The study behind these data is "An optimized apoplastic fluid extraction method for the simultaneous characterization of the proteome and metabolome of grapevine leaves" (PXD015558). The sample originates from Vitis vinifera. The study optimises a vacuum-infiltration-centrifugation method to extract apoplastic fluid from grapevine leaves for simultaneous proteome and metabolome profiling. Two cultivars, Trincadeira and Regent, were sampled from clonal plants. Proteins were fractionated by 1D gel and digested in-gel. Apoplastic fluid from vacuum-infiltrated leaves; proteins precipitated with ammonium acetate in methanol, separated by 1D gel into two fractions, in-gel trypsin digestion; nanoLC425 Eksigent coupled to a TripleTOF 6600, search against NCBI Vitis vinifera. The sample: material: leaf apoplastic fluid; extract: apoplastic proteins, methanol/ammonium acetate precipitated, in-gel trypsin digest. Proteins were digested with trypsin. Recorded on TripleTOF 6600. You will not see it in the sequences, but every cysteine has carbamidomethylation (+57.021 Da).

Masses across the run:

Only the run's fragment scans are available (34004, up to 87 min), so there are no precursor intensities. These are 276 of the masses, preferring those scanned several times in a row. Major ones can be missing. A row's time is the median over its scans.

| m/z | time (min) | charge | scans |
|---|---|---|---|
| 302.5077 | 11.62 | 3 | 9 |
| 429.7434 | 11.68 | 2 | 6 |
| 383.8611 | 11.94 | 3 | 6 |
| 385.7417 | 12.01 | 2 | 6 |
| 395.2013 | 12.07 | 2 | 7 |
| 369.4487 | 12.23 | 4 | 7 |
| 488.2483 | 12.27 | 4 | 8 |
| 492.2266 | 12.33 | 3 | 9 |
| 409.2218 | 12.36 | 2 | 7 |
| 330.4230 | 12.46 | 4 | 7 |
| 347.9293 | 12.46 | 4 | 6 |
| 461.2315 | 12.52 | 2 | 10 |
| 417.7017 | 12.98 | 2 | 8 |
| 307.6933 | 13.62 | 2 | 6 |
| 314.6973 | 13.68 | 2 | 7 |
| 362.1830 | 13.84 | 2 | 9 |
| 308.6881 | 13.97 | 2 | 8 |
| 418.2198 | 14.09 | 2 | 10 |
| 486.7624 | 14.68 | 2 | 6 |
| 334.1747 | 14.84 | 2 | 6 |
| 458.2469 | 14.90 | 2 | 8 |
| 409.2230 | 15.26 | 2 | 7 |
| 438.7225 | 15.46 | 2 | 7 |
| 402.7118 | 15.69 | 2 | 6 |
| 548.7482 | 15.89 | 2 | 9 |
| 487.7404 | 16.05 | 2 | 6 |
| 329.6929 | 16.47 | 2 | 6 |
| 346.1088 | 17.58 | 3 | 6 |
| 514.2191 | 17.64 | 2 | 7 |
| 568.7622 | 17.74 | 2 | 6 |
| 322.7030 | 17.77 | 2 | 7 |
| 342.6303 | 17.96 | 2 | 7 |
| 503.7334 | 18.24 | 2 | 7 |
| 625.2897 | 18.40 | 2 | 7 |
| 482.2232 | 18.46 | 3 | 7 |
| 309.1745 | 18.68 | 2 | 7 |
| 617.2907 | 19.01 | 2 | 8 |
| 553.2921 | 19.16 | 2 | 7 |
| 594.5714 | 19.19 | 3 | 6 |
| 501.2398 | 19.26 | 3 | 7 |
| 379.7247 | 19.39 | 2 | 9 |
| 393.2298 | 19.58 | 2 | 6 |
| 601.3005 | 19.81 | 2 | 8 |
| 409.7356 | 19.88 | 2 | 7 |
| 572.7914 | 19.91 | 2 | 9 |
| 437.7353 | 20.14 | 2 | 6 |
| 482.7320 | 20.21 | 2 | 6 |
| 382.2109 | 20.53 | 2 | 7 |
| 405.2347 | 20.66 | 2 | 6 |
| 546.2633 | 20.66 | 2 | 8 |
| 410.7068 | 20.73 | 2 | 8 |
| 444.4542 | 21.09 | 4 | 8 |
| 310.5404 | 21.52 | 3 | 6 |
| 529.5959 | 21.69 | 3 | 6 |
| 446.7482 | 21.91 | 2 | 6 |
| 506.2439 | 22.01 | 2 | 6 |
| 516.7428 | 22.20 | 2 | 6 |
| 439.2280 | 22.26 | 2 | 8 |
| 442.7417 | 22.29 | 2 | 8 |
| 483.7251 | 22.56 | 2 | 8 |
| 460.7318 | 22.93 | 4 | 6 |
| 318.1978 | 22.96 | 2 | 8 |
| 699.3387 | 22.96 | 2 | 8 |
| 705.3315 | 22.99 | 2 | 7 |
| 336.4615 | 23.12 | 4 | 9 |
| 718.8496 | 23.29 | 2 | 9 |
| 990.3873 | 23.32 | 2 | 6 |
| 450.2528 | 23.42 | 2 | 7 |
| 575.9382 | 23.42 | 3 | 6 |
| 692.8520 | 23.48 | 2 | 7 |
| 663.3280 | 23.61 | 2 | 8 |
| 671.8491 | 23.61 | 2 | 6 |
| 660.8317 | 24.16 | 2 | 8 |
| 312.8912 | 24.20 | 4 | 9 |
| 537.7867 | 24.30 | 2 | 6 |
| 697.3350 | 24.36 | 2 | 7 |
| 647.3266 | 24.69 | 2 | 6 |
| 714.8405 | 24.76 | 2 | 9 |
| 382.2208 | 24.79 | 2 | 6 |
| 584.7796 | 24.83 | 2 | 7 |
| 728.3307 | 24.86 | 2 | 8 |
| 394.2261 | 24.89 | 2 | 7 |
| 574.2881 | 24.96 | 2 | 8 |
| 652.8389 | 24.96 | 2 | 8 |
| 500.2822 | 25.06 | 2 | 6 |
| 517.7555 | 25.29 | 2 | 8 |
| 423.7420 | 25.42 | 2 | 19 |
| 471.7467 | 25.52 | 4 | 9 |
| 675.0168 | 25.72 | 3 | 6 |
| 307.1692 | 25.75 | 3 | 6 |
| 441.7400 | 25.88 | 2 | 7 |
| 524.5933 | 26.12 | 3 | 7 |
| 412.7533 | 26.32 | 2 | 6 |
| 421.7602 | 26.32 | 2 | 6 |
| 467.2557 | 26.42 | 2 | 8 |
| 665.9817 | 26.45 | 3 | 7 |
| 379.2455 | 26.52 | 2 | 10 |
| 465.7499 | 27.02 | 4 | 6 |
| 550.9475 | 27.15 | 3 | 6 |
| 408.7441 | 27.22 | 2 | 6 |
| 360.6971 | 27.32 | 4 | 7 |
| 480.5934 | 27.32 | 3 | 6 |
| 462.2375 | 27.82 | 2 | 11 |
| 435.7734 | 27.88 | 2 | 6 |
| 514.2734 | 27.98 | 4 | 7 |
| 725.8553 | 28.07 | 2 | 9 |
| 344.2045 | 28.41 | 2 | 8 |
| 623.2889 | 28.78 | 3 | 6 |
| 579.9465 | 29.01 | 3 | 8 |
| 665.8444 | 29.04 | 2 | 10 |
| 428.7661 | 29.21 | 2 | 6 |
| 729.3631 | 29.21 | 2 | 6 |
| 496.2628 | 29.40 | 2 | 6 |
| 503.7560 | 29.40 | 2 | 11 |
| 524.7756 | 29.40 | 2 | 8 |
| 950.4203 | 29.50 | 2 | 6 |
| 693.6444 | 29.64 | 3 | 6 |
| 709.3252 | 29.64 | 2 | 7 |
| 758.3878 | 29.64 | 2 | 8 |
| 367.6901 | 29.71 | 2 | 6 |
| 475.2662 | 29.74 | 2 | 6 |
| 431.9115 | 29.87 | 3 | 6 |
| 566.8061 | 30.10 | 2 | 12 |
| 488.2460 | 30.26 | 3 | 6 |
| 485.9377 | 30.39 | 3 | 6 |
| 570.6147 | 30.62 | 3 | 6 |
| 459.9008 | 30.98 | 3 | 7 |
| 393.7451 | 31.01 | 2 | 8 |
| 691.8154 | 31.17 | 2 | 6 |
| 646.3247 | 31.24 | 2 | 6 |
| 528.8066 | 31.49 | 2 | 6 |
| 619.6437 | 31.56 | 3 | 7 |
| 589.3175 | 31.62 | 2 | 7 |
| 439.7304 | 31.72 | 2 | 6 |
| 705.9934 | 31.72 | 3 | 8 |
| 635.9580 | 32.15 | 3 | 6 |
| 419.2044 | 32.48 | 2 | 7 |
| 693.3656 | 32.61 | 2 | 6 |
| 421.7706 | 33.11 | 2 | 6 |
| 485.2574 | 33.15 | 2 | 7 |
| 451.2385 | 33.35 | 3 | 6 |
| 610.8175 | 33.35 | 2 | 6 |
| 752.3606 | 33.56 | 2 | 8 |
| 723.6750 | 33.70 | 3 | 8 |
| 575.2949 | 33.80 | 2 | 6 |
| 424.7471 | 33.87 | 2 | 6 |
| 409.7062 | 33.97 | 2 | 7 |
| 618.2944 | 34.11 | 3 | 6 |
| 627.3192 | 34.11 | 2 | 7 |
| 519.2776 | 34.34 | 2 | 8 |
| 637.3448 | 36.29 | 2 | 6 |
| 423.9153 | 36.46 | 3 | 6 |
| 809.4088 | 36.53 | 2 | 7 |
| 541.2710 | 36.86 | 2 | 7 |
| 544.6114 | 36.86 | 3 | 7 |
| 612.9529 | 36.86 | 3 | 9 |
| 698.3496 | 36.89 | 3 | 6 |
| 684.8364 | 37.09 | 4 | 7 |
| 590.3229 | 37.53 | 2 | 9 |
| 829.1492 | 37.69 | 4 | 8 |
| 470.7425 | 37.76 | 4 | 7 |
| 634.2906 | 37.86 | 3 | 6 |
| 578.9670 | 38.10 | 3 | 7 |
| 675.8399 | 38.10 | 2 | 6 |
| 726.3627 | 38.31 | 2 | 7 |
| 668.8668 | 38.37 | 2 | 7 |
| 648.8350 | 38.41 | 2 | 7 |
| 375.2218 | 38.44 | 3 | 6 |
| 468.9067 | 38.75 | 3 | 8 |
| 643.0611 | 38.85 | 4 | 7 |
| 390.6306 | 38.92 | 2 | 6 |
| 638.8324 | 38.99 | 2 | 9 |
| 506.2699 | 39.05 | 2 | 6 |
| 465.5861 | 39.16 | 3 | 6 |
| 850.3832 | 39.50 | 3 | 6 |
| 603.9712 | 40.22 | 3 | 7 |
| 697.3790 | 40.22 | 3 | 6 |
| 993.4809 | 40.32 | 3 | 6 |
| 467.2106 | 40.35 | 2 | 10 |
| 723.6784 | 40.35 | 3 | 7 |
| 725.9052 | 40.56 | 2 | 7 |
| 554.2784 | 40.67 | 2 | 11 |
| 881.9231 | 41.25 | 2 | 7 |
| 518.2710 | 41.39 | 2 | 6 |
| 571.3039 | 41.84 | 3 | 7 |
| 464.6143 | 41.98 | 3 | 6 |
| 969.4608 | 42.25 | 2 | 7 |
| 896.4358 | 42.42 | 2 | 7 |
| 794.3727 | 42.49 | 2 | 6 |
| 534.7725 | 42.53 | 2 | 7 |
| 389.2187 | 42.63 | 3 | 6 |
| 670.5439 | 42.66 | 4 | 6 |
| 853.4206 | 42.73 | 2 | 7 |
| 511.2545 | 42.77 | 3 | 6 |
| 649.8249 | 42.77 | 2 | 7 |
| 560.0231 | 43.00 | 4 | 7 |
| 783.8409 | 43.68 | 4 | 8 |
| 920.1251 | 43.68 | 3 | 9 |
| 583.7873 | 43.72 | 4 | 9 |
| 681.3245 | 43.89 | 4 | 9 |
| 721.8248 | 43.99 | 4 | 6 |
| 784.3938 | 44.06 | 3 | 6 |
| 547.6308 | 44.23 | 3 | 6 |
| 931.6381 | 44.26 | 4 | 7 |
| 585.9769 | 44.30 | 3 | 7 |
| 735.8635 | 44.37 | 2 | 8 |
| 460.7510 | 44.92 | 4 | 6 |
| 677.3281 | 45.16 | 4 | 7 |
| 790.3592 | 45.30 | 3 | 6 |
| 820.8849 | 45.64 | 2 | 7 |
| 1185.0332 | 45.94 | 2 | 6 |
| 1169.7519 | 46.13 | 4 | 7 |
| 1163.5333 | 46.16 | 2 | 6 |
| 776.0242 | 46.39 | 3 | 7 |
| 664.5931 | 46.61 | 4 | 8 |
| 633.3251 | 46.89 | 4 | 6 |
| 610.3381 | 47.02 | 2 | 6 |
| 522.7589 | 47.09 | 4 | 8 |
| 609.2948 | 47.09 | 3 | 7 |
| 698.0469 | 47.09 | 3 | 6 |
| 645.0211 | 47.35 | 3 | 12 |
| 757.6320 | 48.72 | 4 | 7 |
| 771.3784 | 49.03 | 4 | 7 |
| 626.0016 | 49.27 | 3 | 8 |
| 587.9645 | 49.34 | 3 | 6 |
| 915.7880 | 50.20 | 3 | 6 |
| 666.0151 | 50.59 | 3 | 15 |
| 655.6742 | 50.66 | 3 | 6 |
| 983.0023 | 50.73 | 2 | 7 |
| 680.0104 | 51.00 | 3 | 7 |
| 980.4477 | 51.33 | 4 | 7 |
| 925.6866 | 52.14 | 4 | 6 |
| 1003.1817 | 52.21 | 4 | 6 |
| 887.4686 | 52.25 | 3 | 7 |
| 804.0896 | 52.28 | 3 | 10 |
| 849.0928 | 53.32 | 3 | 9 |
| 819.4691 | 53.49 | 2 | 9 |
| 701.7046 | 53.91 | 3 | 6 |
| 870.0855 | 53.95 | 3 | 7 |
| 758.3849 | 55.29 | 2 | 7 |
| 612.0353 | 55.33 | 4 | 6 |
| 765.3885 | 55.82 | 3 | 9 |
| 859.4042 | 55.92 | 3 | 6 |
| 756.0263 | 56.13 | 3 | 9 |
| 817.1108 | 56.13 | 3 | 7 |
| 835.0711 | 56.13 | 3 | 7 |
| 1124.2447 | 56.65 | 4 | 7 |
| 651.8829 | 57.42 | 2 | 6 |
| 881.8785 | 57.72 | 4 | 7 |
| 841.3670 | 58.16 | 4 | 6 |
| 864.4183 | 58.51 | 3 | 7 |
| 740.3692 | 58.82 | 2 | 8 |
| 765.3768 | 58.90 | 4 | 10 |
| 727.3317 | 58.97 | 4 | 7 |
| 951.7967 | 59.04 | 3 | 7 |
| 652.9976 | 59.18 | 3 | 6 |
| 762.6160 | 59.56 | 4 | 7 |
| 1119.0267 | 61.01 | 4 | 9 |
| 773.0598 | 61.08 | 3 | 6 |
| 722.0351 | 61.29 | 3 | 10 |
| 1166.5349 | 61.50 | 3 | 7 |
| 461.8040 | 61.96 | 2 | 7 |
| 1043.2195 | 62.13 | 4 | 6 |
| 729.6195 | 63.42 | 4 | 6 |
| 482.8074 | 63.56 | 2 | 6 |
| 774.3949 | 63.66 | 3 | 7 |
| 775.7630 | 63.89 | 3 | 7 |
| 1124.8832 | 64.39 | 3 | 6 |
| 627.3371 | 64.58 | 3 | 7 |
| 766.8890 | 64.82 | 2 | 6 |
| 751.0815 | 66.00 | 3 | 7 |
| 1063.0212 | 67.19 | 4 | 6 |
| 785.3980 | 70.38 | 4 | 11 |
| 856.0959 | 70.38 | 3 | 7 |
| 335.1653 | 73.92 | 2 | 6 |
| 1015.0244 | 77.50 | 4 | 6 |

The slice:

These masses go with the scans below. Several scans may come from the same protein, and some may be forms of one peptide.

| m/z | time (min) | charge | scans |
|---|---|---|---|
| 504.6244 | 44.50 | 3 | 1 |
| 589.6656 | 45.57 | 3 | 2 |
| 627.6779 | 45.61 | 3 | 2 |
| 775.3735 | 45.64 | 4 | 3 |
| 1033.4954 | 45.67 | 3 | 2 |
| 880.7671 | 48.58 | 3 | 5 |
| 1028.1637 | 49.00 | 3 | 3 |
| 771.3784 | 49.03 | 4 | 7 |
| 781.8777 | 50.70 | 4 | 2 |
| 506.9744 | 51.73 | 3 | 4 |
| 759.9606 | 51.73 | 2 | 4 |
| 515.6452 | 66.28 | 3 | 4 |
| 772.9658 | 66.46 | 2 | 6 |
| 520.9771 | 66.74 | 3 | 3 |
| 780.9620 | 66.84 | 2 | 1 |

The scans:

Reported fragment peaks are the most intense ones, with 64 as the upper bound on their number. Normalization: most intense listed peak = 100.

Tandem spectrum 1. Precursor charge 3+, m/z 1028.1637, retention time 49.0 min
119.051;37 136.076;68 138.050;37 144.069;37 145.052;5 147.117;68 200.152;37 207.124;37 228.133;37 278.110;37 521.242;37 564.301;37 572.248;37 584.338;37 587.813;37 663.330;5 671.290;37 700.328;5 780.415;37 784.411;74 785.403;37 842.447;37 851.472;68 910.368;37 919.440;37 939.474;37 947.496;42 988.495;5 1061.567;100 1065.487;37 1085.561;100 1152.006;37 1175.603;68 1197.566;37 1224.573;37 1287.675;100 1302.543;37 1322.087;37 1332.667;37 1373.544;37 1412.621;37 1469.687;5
Proposed peptides:
  GDNREVLYNIISGTSMSCPHASGAAAYIK: 90%
Source protein: Cucumisin (VIT_13s0019g02490, F6HNS9)
Assignments: 136.076 immonium Y | 147.117 y1 | 228.133 int. NI | 278.110 b5-NH3++ | 521.242 int. PHASGA | 572.248 b5 | 587.813 b10++ | 671.290 b6 | 780.415 y8 | 784.411 b7 | 785.403 b7 13C | 851.472 y9 | 919.440 b17++ | 988.495 y10 | 1085.561 y11 | 1152.006 b21++ | 1197.566 y23-H2O++ | 1287.675 b11 | 1322.087 b26-NH3++ | 1332.667 y13

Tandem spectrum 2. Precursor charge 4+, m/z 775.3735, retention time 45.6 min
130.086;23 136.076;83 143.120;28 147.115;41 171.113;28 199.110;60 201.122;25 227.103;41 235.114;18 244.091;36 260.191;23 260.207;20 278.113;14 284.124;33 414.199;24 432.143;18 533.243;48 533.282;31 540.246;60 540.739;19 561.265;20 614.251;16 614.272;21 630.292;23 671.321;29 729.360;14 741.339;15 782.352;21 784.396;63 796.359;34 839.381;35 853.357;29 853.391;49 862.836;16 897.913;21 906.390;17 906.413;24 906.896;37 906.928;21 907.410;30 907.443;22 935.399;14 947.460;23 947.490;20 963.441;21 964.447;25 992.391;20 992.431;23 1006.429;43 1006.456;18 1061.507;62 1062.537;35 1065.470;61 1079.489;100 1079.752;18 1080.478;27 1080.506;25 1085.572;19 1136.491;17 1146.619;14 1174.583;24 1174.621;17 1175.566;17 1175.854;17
Compared with scan 1, this peptide measures about 16.00 Da heavier. The peaks in common include scan 1's b7, y1 and y11.
Proposed peptides:
  GDNREVLYNIISGTSM[+15.9949]SCPHASGAAAYIK: 90%
Source protein: Cucumisin (VIT_13s0019g02490, F6HNS9)
Assignments: 130.086 y1-NH3 | 136.076 immonium Y | 147.115 y1 | 260.191 y2 | 278.113 b5-NH3++ | 671.321 b6 | 784.396 b7 | 897.913 y18-NH3++ | 906.413 y18++ | 906.928 y18++ 13C | 907.443 y18++ 13C2 | 947.460 b8 | 1061.507 b9 | 1085.572 y11 | 1174.583 b10

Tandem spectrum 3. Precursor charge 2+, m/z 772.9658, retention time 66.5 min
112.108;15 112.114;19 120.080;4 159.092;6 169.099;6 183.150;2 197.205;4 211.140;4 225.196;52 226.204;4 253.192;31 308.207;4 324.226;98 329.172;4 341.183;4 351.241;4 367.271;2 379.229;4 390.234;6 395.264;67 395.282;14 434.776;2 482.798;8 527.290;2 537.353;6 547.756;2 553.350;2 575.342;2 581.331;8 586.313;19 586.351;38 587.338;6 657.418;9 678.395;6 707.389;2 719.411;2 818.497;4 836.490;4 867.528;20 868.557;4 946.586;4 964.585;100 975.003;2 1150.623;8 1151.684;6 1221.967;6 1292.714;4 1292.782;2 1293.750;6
Proposed peptides:
  [+26.0157]-ILAAWPPIAPVSGVK: 90%
Source protein: Cucumisin (VIT_13s0019g02490, F6HNS9)
Assignments: 112.114 a1 | 159.092 immonium W | 169.099 int. AP | 183.150 int. PI-CO | 211.140 int. PI | 225.196 a2 | 253.192 b2 | 324.226 b3 | 341.183 int. PVSG | 367.271 a4 | 379.229 int. PPIA | 390.234 y4 | 395.264 b4 | 482.798 y10++ | 553.350 a5 | 581.331 b5 | 586.351 y6 | 678.395 b6 | 867.528 y9 | 946.586 y10-H2O | 964.585 y10 | 1150.623 y11 | 1292.714 y13

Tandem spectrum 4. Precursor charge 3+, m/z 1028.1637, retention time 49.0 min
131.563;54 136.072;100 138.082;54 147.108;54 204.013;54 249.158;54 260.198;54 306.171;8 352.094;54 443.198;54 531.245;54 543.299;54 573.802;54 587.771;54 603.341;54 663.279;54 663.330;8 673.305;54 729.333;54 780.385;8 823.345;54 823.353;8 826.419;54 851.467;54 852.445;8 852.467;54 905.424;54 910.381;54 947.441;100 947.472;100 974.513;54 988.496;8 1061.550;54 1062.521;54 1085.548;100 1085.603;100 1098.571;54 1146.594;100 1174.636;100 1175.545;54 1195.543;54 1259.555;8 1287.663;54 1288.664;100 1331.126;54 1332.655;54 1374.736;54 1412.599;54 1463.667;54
Same precursor as scan 1 and at about the same time. Shared peaks include that scan's b11, y9, y10, y11 and y13.
Proposed peptides:
  GDNREVLYNIISGTSMSCPHASGAAAYIK: 99%
Source protein: Cucumisin (VIT_13s0019g02490, F6HNS9)
Assignments: 147.108 y1 | 260.198 y2 | 443.198 b4 | 531.245 b9++ | 543.299 y11++ | 851.467 y9 | 852.467 y9 13C | 947.472 b8 | 988.496 y10 | 1085.548 y11 | 1195.543 b22++ | 1259.555 b24++ | 1287.663 b11 | 1332.655 y13 | 1374.736 b12 | 1463.667 y14

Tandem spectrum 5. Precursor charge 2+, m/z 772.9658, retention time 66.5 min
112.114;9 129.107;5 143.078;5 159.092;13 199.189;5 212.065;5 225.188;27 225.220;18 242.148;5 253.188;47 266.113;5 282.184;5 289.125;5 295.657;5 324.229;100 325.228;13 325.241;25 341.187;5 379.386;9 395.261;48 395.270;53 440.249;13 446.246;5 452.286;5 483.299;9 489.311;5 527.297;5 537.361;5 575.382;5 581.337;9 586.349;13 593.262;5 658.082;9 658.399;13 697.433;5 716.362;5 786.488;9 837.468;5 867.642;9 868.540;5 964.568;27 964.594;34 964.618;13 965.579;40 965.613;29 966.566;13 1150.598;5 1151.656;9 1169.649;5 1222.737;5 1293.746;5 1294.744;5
Proposed peptides:
  [+26.0157]-ILAAWPPIAPVSGVK: 40%
Source protein: Cucumisin (VIT_13s0019g02490, F6HNS9), if the peptide is right
Assignments: 112.114 a1 | 143.078 int. AA | 159.092 immonium W | 225.188 a2 | 253.188 b2 | 324.229 b3 | 325.228 b3 13C | 395.261 b4 | 440.249 int. PVSGV | 581.337 b5 | 586.349 y6 | 964.594 y10 | 965.613 y10 13C

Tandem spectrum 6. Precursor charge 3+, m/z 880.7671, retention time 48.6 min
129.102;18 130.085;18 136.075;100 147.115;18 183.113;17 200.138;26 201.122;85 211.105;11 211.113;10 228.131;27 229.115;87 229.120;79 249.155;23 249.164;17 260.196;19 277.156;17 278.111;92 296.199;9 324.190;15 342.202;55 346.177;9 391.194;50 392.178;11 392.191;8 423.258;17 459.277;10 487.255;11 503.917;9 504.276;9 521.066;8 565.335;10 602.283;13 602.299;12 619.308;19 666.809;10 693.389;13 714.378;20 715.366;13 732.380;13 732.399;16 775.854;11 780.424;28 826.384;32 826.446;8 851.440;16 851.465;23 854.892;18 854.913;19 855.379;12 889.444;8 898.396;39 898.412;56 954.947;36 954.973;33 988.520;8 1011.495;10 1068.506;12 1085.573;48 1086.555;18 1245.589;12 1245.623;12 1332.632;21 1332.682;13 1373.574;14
Relative to scan 1, the neutral mass is about 442.19 Da lighter. Shared peaks include scan 1's y1, y8, y9 and y11.
Proposed peptides:
  EVLYNIISGTSMSCPHASGAAAYIK: 99%
Source protein: Cucumisin (VIT_13s0019g02490, F6HNS9)
Assignments: 129.102 y1-H2O | 130.085 y1-NH3 | 136.075 immonium Y | 147.115 y1 | 200.138 int. NI-CO | 201.122 a2 | 211.105 b2-H2O | 228.131 int. NI | 229.120 b2 | 249.155 int. LY-CO | 260.196 y2 | 277.156 int. LY | 278.111 int. YN | 324.190 b3-H2O | 342.202 b3 | 391.194 int. LYN | 392.191 int. LYN 13C | 423.258 y3 | 487.255 b4-H2O | 504.276 int. LYNI | 565.335 y5 | 602.283 b5-NH3 | 619.308 b5 | 666.809 y13++ | 693.389 y7 | 714.378 b6-H2O | 715.366 b6-NH3 | 732.399 b6 | 775.854 y15++ | 780.424 y8 | 826.384 y16++ | 851.465 y9 | 854.892 y17++ | 898.412 y18++ | 954.947 y19++ | 988.520 y10 | 1011.495 y20++ | 1068.506 y21++ | 1085.573 y11 | 1245.589 y12 | 1332.632 y13

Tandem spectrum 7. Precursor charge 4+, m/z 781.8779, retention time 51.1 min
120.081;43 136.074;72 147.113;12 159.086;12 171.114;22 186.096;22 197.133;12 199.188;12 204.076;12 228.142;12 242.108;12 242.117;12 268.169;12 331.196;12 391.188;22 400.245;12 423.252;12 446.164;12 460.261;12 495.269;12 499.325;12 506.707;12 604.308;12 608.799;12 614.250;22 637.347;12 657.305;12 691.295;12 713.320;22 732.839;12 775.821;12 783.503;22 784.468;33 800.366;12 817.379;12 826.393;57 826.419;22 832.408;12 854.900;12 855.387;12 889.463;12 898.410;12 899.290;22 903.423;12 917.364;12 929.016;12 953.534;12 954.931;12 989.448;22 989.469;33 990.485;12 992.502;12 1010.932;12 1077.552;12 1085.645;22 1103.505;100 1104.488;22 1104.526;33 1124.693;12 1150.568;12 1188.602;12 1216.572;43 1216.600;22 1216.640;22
Proposed peptides: unassigned

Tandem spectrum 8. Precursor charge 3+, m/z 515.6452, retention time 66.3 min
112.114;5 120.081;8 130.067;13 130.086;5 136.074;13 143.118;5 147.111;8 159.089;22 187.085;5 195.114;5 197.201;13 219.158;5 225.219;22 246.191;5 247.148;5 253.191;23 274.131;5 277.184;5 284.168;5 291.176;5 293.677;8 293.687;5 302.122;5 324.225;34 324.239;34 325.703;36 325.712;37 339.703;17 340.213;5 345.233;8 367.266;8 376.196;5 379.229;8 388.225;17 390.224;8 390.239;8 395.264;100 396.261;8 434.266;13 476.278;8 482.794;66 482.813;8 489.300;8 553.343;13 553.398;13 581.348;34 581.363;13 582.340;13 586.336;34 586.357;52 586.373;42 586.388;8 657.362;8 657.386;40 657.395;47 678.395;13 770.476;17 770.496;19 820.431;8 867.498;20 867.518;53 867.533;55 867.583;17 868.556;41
Same neutral mass as scan 3, in a different charge state and at about the same time. Shared peaks include that scan's b2, b3, b4, b6, y4, y6, y9 and y10++.
Proposed peptides:
  [+26.0157]-ILAAWPPIAPVSGVK: 85%
Source protein: Cucumisin (VIT_13s0019g02490, F6HNS9)
Assignments: 112.114 a1 | 130.086 y1-NH3 | 147.111 y1 | 159.089 immonium W | 195.114 int. PP | 253.191 b2 | 293.677 y6++ | 324.225 b3 | 367.266 a4 | 379.229 int. PPIA | 390.239 y4 | 395.264 b4 | 396.261 b4 13C | 434.266 y9++ | 476.278 int. PPIAP | 482.794 y10++ | 489.300 y5 | 553.343 a5 | 581.348 b5 | 586.357 y6 | 657.395 y7 | 678.395 b6 | 770.476 y8 | 867.533 y9

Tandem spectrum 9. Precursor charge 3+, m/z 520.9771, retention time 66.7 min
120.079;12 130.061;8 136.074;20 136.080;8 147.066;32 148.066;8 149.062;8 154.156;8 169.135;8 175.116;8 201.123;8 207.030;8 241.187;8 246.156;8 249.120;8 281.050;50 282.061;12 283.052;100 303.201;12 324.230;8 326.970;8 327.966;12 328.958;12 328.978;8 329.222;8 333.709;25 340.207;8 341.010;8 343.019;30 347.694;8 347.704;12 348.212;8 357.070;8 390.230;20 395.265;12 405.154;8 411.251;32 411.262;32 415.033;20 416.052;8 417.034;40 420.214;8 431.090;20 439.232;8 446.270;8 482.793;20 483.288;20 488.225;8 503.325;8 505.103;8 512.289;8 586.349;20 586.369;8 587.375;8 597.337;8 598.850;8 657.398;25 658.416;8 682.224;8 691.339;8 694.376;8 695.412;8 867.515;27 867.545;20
Relative to scan 3, the neutral mass is about 15.99 Da heavier. The peaks in common include scan 3's y4, y6, y9 and y10++. Shifted by that mass: scan 3's b4 to 411.262, b5 to 597.337, b6 to 694.376.
Proposed peptides:
  [+42.0106]-ILAAWPPIAPVSGVK: 85%
Source protein: Cucumisin (VIT_13s0019g02490, F6HNS9)
Assignments: 241.187 a2 | 303.201 y3 | 390.230 y4 | 411.262 b4 | 482.793 y10++ | 483.288 y10++ 13C | 586.349 y6 | 597.337 b5 | 657.398 y7 | 694.376 b6 | 867.545 y9

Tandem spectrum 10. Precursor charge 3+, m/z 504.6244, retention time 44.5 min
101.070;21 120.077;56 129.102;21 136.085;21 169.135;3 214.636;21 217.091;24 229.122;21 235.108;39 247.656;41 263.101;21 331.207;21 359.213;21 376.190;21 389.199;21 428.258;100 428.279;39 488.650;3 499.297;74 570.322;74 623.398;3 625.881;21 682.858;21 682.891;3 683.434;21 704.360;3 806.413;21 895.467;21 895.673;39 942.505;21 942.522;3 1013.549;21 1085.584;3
Proposed peptides:
  FDLLKPDIAAPGVR: 99%
Source protein: Cucumisin (VIT_13s0019g02490, F6HNS9)
Assignments: 120.077 a1 | 214.636 y4++ | 235.108 a2 | 263.101 b2 | 331.207 y3 | 376.190 b3 | 428.258 y4 | 499.297 y5 | 570.322 y6 | 682.891 y13++ | 683.434 y7 | 895.467 y9 | 942.522 b8 | 1013.549 b9

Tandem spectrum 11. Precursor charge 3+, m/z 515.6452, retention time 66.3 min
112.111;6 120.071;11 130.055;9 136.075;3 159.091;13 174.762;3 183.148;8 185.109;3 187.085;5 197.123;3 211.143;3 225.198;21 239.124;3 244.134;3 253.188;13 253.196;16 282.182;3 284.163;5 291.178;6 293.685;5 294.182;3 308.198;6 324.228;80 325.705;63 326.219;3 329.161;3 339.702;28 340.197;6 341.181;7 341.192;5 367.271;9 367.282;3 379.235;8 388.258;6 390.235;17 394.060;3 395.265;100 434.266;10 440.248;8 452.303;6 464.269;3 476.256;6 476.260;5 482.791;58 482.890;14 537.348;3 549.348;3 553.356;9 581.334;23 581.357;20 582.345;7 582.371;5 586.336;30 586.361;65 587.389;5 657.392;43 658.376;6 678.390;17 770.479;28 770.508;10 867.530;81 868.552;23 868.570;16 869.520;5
Same precursor as scan 8 and at about the same time. The peaks in common include that scan's y4, y6, y6++, y7, y8, y9, y9++ and y10++.
Proposed peptides:
  [+26.0157]-ILAAWPPIAPVSGVK: 90%
Source protein: Cucumisin (VIT_13s0019g02490, F6HNS9)
Assignments: 112.111 a1 | 159.091 immonium W | 183.148 int. PI-CO | 211.143 int. PI | 225.198 a2 | 253.188 b2 | 282.182 int. PIA | 284.163 int. PVS | 293.685 y6++ | 294.182 y6++ 13C | 308.198 int. PPI | 324.228 b3 | 329.161 int. AAW | 341.181 int. PVSG | 367.271 a4 | 379.235 int. PPIA | 390.235 y4 | 395.265 b4 | 434.266 y9++ | 440.248 int. PVSGV | 482.791 y10++ | 553.356 a5 | 581.334 b5 | 582.345 b5 13C | 586.361 y6 | 657.392 y7 | 678.390 b6 | 770.479 y8 | 867.530 y9

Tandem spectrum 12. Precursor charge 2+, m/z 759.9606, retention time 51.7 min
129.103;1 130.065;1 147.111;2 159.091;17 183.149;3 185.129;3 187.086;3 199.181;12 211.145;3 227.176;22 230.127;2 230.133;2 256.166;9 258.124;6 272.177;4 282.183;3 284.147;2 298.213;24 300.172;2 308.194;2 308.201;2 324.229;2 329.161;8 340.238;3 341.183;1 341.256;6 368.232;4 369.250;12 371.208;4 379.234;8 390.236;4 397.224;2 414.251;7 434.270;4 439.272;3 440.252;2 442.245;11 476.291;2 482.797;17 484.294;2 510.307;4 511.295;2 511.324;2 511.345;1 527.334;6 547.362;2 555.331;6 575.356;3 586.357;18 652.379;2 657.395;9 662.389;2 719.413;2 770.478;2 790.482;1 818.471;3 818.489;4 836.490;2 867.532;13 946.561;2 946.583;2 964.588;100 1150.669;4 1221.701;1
Relative to scan 8, this peptide measures about 26.01 Da lighter. Shared peaks include that scan's y1, y4, y6, y7, y8, y9, y9++ and y10++. Shifted by that mass: that scan's b3 to 298.213, b4 to 369.250, b5 to 555.331, b6 to 652.379.
Proposed peptides:
  ILAAWPPIAPVSGVK: 99%
Source protein: Cucumisin (VIT_13s0019g02490, F6HNS9)
Assignments: 129.103 y1-H2O | 147.111 y1 | 159.091 immonium W | 183.149 int. PI-CO | 185.129 int. LA | 199.181 a2 | 211.145 int. PI | 227.176 b2 | 230.127 int. AW-CO | 256.166 int. LAA | 258.124 int. AW | 282.183 int. PIA | 298.213 b3 | 308.201 int. PPI | 329.161 int. AAW | 341.183 int. PVSG | 341.256 a4 | 369.250 b4 | 379.234 int. PPIA | 390.236 y4 | 434.270 y9++ | 440.252 int. PVSGV | 442.245 int. LAAW | 476.291 int. PPIAP | 482.797 y10++ | 527.334 a5 | 555.331 b5 | 575.356 int. PPIAPV | 586.357 y6 | 652.379 b6 | 657.395 y7 | 770.478 y8 | 867.532 y9 | 964.588 y10 | 1150.669 y11 | 1221.701 y12

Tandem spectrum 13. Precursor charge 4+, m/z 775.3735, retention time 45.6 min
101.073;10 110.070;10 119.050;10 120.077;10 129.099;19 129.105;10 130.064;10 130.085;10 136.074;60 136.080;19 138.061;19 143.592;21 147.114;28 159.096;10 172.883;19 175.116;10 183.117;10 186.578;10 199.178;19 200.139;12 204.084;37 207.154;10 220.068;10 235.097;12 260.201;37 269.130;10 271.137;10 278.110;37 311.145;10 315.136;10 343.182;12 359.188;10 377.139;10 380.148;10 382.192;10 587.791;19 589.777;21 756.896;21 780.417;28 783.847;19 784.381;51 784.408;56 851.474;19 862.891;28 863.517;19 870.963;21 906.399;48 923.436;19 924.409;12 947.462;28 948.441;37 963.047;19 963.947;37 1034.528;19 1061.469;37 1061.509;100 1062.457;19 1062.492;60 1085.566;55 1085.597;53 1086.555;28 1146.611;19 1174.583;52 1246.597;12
The same precursor as scan 2 and at about the same time. Shared peaks include that scan's b7, b8, b9, b10, y1, y11 and y18++.
Proposed peptides:
  GDNREVLYNIISGTSM[+15.9949]SCPHASGAAAYIK: 90%
Source protein: Cucumisin (VIT_13s0019g02490, F6HNS9)
Assignments: 110.070 immonium H | 129.105 y1-H2O | 130.085 y1-NH3 | 136.074 immonium Y | 147.114 y1 | 260.201 y2 | 271.137 int. GAAA | 278.110 b5-NH3++ | 359.188 int. ISGT | 382.192 y8-NH3++ | 587.791 b10++ | 780.417 y8 | 783.847 y15++ | 784.408 b7 | 851.474 y9 | 862.891 y17++ | 906.399 y18++ | 947.462 b8 | 1061.509 b9 | 1085.566 y11 | 1086.555 y11 13C | 1174.583 b10

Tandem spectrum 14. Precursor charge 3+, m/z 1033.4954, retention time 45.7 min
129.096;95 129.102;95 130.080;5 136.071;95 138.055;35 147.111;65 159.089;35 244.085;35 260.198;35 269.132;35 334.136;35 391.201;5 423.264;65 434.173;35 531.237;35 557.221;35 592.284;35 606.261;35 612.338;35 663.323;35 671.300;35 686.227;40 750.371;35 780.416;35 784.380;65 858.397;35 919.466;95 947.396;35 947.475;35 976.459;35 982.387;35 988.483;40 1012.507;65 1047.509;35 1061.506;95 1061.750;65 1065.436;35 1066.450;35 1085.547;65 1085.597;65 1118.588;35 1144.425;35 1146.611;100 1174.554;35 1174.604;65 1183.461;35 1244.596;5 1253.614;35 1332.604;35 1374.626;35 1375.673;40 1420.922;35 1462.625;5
The same neutral mass as scan 2, in a different charge state and at about the same time. Shared peaks include that scan's b7, b8, b9, b10, y1 and y2.
Proposed peptides:
  GDNREVLYNIISGTSM[+15.9949]SCPHASGAAAYIK: 90%
Source protein: Cucumisin (VIT_13s0019g02490, F6HNS9)
Assignments: 129.102 y1-H2O | 130.080 y1-NH3 | 147.111 y1 | 260.198 y2 | 423.264 y3 | 531.237 b9++ | 671.300 b6 | 780.416 y8 | 784.380 b7 | 919.466 a8 | 947.475 b8 | 988.483 y10 | 1061.506 b9 | 1085.597 y11 | 1174.604 b10 | 1332.604 y13 | 1462.625 y14-NH3

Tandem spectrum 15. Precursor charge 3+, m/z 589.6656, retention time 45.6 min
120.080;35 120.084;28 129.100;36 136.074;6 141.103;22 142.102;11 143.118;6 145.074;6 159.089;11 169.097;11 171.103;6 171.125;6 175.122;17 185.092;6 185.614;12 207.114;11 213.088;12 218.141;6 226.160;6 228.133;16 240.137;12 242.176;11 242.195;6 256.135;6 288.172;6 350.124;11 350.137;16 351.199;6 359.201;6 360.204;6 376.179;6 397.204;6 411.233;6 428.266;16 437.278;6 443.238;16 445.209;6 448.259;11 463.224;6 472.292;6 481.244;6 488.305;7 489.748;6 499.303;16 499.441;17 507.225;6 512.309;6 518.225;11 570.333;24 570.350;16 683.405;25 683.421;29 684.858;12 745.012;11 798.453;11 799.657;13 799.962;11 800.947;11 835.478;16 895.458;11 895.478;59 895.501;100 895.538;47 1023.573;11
Relative to scan 10, the neutral mass is about 255.12 Da heavier. The peaks in common include scan 10's y4, y5, y6 and y7. Shifted by that mass: scan 10's b2 to 518.225 (b5 here).
Proposed peptides:
  PASFDLLKPDIAAPGVR: 99%
Source protein: Cucumisin (VIT_13s0019g02490, F6HNS9)
Assignments: 120.080 immonium F | 141.103 a2 | 169.097 b2 | 175.122 y1 | 185.092 int. PD-CO | 213.088 int. PD | 226.160 int. KP | 228.133 a3 | 240.137 int. AAP | 256.135 b3 | 350.137 int. SFD | 411.233 y4-NH3 | 428.266 y4 | 448.259 y9++ | 463.224 int. SFDL | 499.303 y5 | 512.309 y10++ | 518.225 b5 | 570.333 y6 | 683.421 y7 | 798.453 y8 | 799.962 y15++ | 835.478 y16++ | 895.501 y9 | 1023.573 y10

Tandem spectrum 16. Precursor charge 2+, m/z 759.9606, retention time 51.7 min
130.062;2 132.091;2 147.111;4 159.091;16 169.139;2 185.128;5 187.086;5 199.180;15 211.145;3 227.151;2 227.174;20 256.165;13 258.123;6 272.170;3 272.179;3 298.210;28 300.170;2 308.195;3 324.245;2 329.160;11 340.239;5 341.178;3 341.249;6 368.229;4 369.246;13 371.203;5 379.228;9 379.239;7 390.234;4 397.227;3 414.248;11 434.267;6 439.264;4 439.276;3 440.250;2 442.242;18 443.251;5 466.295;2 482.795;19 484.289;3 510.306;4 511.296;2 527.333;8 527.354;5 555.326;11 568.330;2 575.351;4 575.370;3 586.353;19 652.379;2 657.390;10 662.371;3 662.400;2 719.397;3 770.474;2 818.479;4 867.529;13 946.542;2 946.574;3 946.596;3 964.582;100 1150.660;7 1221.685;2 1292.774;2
Same precursor as scan 12 and at about the same time. Recurring here: that scan's y7, y8, y9, y9++, y10, y10++, y11 and y12.
Proposed peptides:
  ILAAWPPIAPVSGVK: 99%
Source protein: Cucumisin (VIT_13s0019g02490, F6HNS9)
Assignments: 147.111 y1 | 159.091 immonium W | 185.128 int. LA | 199.180 a2 | 211.145 int. PI | 227.174 b2 | 256.165 int. LAA | 258.123 int. AW | 298.210 b3 | 308.195 int. PPI | 329.160 int. AAW | 341.178 int. PVSG | 341.249 a4 | 369.246 b4 | 379.228 int. PPIA | 390.234 y4 | 434.267 y9++ | 440.250 int. PVSGV | 442.242 int. LAAW | 443.251 int. LAAW 13C | 482.795 y10++ | 527.333 a5 | 555.326 b5 | 575.351 int. PPIAPV | 586.353 y6 | 652.379 b6 | 657.390 y7 | 770.474 y8 | 867.529 y9 | 946.574 y10-H2O | 964.582 y10 | 1150.660 y11 | 1221.685 y12

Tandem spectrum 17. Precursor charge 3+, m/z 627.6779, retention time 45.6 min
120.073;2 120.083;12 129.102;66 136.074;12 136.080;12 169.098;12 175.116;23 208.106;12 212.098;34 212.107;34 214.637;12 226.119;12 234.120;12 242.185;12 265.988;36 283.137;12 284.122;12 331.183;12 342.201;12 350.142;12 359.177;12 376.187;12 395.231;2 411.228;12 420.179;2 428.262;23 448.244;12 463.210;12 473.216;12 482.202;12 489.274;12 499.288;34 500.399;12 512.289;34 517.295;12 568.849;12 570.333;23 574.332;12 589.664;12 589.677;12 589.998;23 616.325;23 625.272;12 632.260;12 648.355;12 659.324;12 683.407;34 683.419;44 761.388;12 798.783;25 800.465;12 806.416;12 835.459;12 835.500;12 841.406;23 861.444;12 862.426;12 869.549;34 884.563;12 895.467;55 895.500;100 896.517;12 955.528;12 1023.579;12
Compared with scan 15, this peptide measures about 114.04 Da heavier. Recurring here: scan 15's y4, y6, y7, y9, y10 and y16++. Shifted by that mass: that scan's b2 to 283.137 (b3 here), b5 to 632.260 (b6 here).
Proposed peptides:
  NPASFDLLKPDIAAPGVR: 99%
Source protein: Cucumisin (VIT_13s0019g02490, F6HNS9)
Assignments: 120.083 immonium F | 175.116 y1 | 212.107 b2 | 214.637 y4++ | 226.119 int. APG | 283.137 b3 | 342.201 y7++ | 376.187 int. FDL | 411.228 y4-NH3 | 428.262 y4 | 448.244 y9++ | 463.210 int. SFDL | 489.274 int. FDLL | 499.288 y5 | 512.289 y10++ | 568.849 y11++ | 570.333 y6 | 589.664 y17+++ | 589.998 y17+++ 13C | 632.260 b6 | 683.419 y7 | 835.459 y16++ | 841.406 b8-NH3 | 895.500 y9 | 896.517 y9 13C | 1023.579 y10

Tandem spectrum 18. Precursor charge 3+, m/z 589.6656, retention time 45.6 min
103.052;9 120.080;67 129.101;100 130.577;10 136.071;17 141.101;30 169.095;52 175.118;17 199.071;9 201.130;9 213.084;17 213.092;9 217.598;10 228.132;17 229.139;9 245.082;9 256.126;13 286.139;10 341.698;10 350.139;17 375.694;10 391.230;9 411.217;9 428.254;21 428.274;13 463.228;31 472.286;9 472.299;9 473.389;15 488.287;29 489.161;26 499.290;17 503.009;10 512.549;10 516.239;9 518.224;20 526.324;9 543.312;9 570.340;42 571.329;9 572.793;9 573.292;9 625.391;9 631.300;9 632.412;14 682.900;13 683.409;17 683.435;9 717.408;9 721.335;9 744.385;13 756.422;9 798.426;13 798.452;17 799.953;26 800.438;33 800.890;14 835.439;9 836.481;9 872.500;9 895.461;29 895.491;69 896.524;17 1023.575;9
The same precursor as scan 15 and at about the same time. Shared peaks include scan 15's y1, y5, y6, y7, y8, y9, y10 and y15++.
Proposed peptides:
  PASFDLLKPDIAAPGVR: 99%
Source protein: Cucumisin (VIT_13s0019g02490, F6HNS9)
Assignments: 120.080 immonium F | 141.101 a2 | 169.095 b2 | 175.118 y1 | 213.084 int. PD | 228.132 a3 | 256.126 b3 | 411.217 y4-NH3 | 428.254 y4 | 499.290 y5 | 518.224 b5 | 570.340 y6 | 625.391 y12++ | 631.300 b6 | 682.900 y13++ | 683.409 y7 | 744.385 b7 | 756.422 y14++ | 798.452 y8 | 799.953 y15++ | 835.439 y16++ | 872.500 b8 | 895.491 y9 | 1023.575 y10

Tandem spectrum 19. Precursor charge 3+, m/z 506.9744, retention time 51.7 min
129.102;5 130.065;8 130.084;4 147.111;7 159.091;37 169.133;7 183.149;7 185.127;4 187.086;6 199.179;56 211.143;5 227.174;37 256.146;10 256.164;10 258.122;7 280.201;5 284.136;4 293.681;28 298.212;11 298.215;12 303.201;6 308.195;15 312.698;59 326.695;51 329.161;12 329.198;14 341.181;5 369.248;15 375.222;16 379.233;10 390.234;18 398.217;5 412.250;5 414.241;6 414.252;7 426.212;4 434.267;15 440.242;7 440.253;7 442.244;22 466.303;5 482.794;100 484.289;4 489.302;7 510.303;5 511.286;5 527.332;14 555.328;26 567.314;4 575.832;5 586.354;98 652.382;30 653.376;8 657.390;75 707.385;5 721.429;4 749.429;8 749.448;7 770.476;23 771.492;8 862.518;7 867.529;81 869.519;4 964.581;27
Same neutral mass as scan 12, at another charge and at about the same time. The peaks in common include that scan's y4, y6, y7, y8, y9, y9++, y10 and y10++.
Proposed peptides:
  ILAAWPPIAPVSGVK: 99%
Source protein: Cucumisin (VIT_13s0019g02490, F6HNS9)
Assignments: 129.102 y1-H2O | 130.084 y1-NH3 | 147.111 y1 | 159.091 immonium W | 183.149 int. PI-CO | 185.127 int. LA | 199.179 a2 | 211.143 int. PI | 227.174 b2 | 256.146 int. WP-CO | 256.164 int. LAA | 258.122 int. AW | 280.201 b3-H2O | 284.136 int. WP | 293.681 y6++ | 298.212 b3 | 303.201 y3 | 308.195 int. PPI | 329.161 int. AAW | 329.198 y7++ | 341.181 int. PVSG | 369.248 b4 | 379.233 int. PPIA | 390.234 y4 | 426.212 int. AAWP | 434.267 y9++ | 440.253 int. PVSGV | 442.244 int. LAAW | 482.794 y10++ | 489.302 y5 | 527.332 a5 | 555.328 b5 | 567.314 y11-NH3++ | 575.832 y11++ | 586.354 y6 | 652.382 b6 | 653.376 b6 13C | 657.390 y7 | 721.429 a7 | 749.429 b7 | 770.476 y8 | 771.492 y8 13C | 862.518 b8 | 867.529 y9 | 964.581 y10

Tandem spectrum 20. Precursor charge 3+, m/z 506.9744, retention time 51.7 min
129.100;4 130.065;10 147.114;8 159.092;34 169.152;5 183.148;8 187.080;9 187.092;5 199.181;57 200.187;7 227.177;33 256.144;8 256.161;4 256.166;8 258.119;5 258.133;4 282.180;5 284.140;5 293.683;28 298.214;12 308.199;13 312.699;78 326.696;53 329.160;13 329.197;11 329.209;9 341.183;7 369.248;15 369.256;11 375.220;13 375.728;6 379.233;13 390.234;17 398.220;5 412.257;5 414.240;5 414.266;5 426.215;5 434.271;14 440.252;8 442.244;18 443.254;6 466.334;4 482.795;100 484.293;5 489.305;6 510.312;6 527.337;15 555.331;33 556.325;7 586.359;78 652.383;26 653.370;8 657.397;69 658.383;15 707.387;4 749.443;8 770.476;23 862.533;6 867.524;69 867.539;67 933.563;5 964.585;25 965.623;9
Same precursor as scan 19 and at about the same time. Shared peaks include that scan's y6++, y7, y7++, y8, y9, y9++, y10 and y10++.
Proposed peptides:
  ILAAWPPIAPVSGVK: 99%
Source protein: Cucumisin (VIT_13s0019g02490, F6HNS9)
Assignments: 129.100 y1-H2O | 147.114 y1 | 159.092 immonium W | 199.181 a2 | 200.187 a2 13C | 227.177 b2 | 256.144 int. WP-CO | 256.166 int. LAA | 282.180 int. PIA | 284.140 int. WP | 293.683 y6++ | 298.214 b3 | 308.199 int. PPI | 329.160 int. AAW | 329.197 y7++ | 341.183 int. PVSG | 369.248 b4 | 379.233 int. PPIA | 390.234 y4 | 426.215 int. AAWP | 434.271 y9++ | 440.252 int. PVSGV | 442.244 int. LAAW | 443.254 int. LAAW 13C | 482.795 y10++ | 489.305 y5 | 527.337 a5 | 555.331 b5 | 556.325 b5 13C | 586.359 y6 | 652.383 b6 | 657.397 y7 | 749.443 b7 | 770.476 y8 | 862.533 b8 | 867.524 y9 | 933.563 b9 | 964.585 y10

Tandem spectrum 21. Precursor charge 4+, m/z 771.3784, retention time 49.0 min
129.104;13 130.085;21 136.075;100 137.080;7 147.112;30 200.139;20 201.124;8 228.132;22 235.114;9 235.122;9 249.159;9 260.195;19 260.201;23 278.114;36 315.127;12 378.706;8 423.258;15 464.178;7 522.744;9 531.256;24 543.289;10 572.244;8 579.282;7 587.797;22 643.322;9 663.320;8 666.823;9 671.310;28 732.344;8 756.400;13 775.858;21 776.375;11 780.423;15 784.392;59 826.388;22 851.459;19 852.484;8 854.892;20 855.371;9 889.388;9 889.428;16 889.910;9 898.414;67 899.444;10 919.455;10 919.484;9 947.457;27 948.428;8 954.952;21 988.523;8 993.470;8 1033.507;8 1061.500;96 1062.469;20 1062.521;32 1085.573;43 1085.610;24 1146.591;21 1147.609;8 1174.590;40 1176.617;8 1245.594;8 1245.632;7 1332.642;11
The same neutral mass as scan 1, at another charge and at about the same time. The peaks in common include scan 1's b5, b17++, y1, y8, y9, y11 and y13.
Proposed peptides:
  GDNREVLYNIISGTSMSCPHASGAAAYIK: 99%
Source protein: Cucumisin (VIT_13s0019g02490, F6HNS9)
Assignments: 129.104 y1-H2O | 130.085 y1-NH3 | 136.075 immonium Y | 137.080 immonium Y 13C | 147.112 y1 | 200.139 int. NI-CO | 201.124 int. IS | 228.132 int. NI | 235.122 int. PH | 260.195 y2 | 278.114 b5-NH3++ | 423.258 y3 | 522.744 b9-NH3++ | 531.256 b9++ | 543.289 y11++ | 572.244 b5 | 579.282 b10-NH3++ | 587.797 b10++ | 643.322 a6 | 666.823 y13++ | 671.310 b6 | 732.344 y14++ | 756.400 a7 | 775.858 y15++ | 780.423 y8 | 784.392 b7 | 826.388 y16++ | 851.459 y9 | 854.892 y17++ | 889.910 y18-NH3++ | 898.414 y18++ | 919.455 b17++ | 947.457 b8 | 954.952 y19++ | 988.523 y10 | 1033.507 a9 | 1061.500 b9 | 1062.521 b9 13C | 1085.573 y11 | 1146.591 a10 | 1147.609 a10 13C | 1174.590 b10 | 1245.594 y12 | 1332.642 y13

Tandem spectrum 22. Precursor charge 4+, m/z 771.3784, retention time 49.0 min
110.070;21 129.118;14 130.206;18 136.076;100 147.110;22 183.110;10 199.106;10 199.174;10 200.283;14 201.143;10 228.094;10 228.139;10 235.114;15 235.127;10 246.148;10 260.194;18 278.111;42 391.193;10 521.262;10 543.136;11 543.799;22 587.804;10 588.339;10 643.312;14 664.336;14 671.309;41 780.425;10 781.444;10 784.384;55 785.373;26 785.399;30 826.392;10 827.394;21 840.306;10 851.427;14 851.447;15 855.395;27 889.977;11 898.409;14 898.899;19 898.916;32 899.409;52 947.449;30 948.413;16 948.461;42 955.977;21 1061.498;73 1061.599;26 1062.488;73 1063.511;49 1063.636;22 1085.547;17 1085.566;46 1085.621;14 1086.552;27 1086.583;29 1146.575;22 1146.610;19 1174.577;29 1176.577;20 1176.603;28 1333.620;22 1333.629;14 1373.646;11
Same precursor as scan 21 and at about the same time. The peaks in common include that scan's b10++, y1, y2, y8, y9, y11, y16++ and y18++.
Proposed peptides:
  GDNREVLYNIISGTSMSCPHASGAAAYIK: 90%
Source protein: Cucumisin (VIT_13s0019g02490, F6HNS9)
Assignments: 110.070 immonium H | 136.076 immonium Y | 147.110 y1 | 260.194 y2 | 278.111 b5-NH3++ | 391.193 int. LYN | 587.804 b10++ | 643.312 a6 | 671.309 b6 | 780.425 y8 | 784.384 b7 | 785.399 b7 13C | 826.392 y16++ | 851.447 y9 | 898.409 y18++ | 898.899 y18++ 13C | 947.449 b8 | 1061.498 b9 | 1062.488 b9 13C | 1085.566 y11 | 1086.552 y11 13C | 1086.583 y11 13C | 1146.575 a10 | 1174.577 b10

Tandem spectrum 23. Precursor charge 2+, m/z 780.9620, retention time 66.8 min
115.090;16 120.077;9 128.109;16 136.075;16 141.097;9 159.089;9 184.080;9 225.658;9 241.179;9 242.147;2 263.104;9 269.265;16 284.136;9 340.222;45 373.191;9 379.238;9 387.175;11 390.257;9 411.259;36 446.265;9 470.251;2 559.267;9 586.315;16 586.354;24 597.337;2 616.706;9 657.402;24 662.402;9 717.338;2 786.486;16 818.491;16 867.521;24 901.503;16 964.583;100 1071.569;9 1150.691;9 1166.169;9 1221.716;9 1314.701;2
Proposed peptides:
  [+42.0106]-ILAAWPPIAPVSGVK: 40%
Source protein: Cucumisin (VIT_13s0019g02490, F6HNS9), if the peptide is right
Assignments: 128.109 a1 | 284.136 int. WP | 340.222 b3 | 379.238 int. PPIA | 411.259 b4 | 586.354 y6 | 597.337 b5 | 657.402 y7 | 867.521 y9 | 964.583 y10 | 1221.716 y12

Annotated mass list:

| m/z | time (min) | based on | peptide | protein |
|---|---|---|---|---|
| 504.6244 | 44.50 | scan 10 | FDLLKPDIAAPGVR | Cucumisin (F6HNS9) |
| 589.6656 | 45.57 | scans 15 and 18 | PASFDLLKPDIAAPGVR | Cucumisin (F6HNS9) |
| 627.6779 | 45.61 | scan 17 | NPASFDLLKPDIAAPGVR | Cucumisin (F6HNS9) |
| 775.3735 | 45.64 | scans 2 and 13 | GDNREVLYNIISGTSM[+15.9949]SCPHASGAAAYIK | Cucumisin (F6HNS9) |
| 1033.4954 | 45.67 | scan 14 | GDNREVLYNIISGTSM[+15.9949]SCPHASGAAAYIK | Cucumisin (F6HNS9) |
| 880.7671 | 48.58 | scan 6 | EVLYNIISGTSMSCPHASGAAAYIK | Cucumisin (F6HNS9) |
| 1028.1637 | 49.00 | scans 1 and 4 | GDNREVLYNIISGTSMSCPHASGAAAYIK | Cucumisin (F6HNS9) |
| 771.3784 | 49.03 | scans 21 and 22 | GDNREVLYNIISGTSMSCPHASGAAAYIK | Cucumisin (F6HNS9) |
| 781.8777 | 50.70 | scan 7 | no label | - |
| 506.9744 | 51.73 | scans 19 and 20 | ILAAWPPIAPVSGVK | Cucumisin (F6HNS9) |
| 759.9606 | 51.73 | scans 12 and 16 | ILAAWPPIAPVSGVK | Cucumisin (F6HNS9) |
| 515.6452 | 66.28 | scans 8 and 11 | [+26.0157]-ILAAWPPIAPVSGVK | Cucumisin (F6HNS9) |
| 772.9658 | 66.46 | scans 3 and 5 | [+26.0157]-ILAAWPPIAPVSGVK | Cucumisin (F6HNS9) |
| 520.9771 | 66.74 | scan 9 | [+42.0106]-ILAAWPPIAPVSGVK | Cucumisin (F6HNS9) |
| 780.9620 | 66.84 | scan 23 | [+42.0106]-ILAAWPPIAPVSGVK (only a guess) | Cucumisin (F6HNS9), if the peptide is right |

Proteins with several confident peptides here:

- Scans 1, 2, 3, 4, 6, 8, 9, 10, 11, 12, 13, 14, 15, 16, 17, 18, 19, 20, 21 and 22: 6 peptides of Cucumisin (VIT_13s0019g02490, F6HNS9). These scans cover residues 485-546 of its 1485 residues. Scans 5 and 23 may belong here too.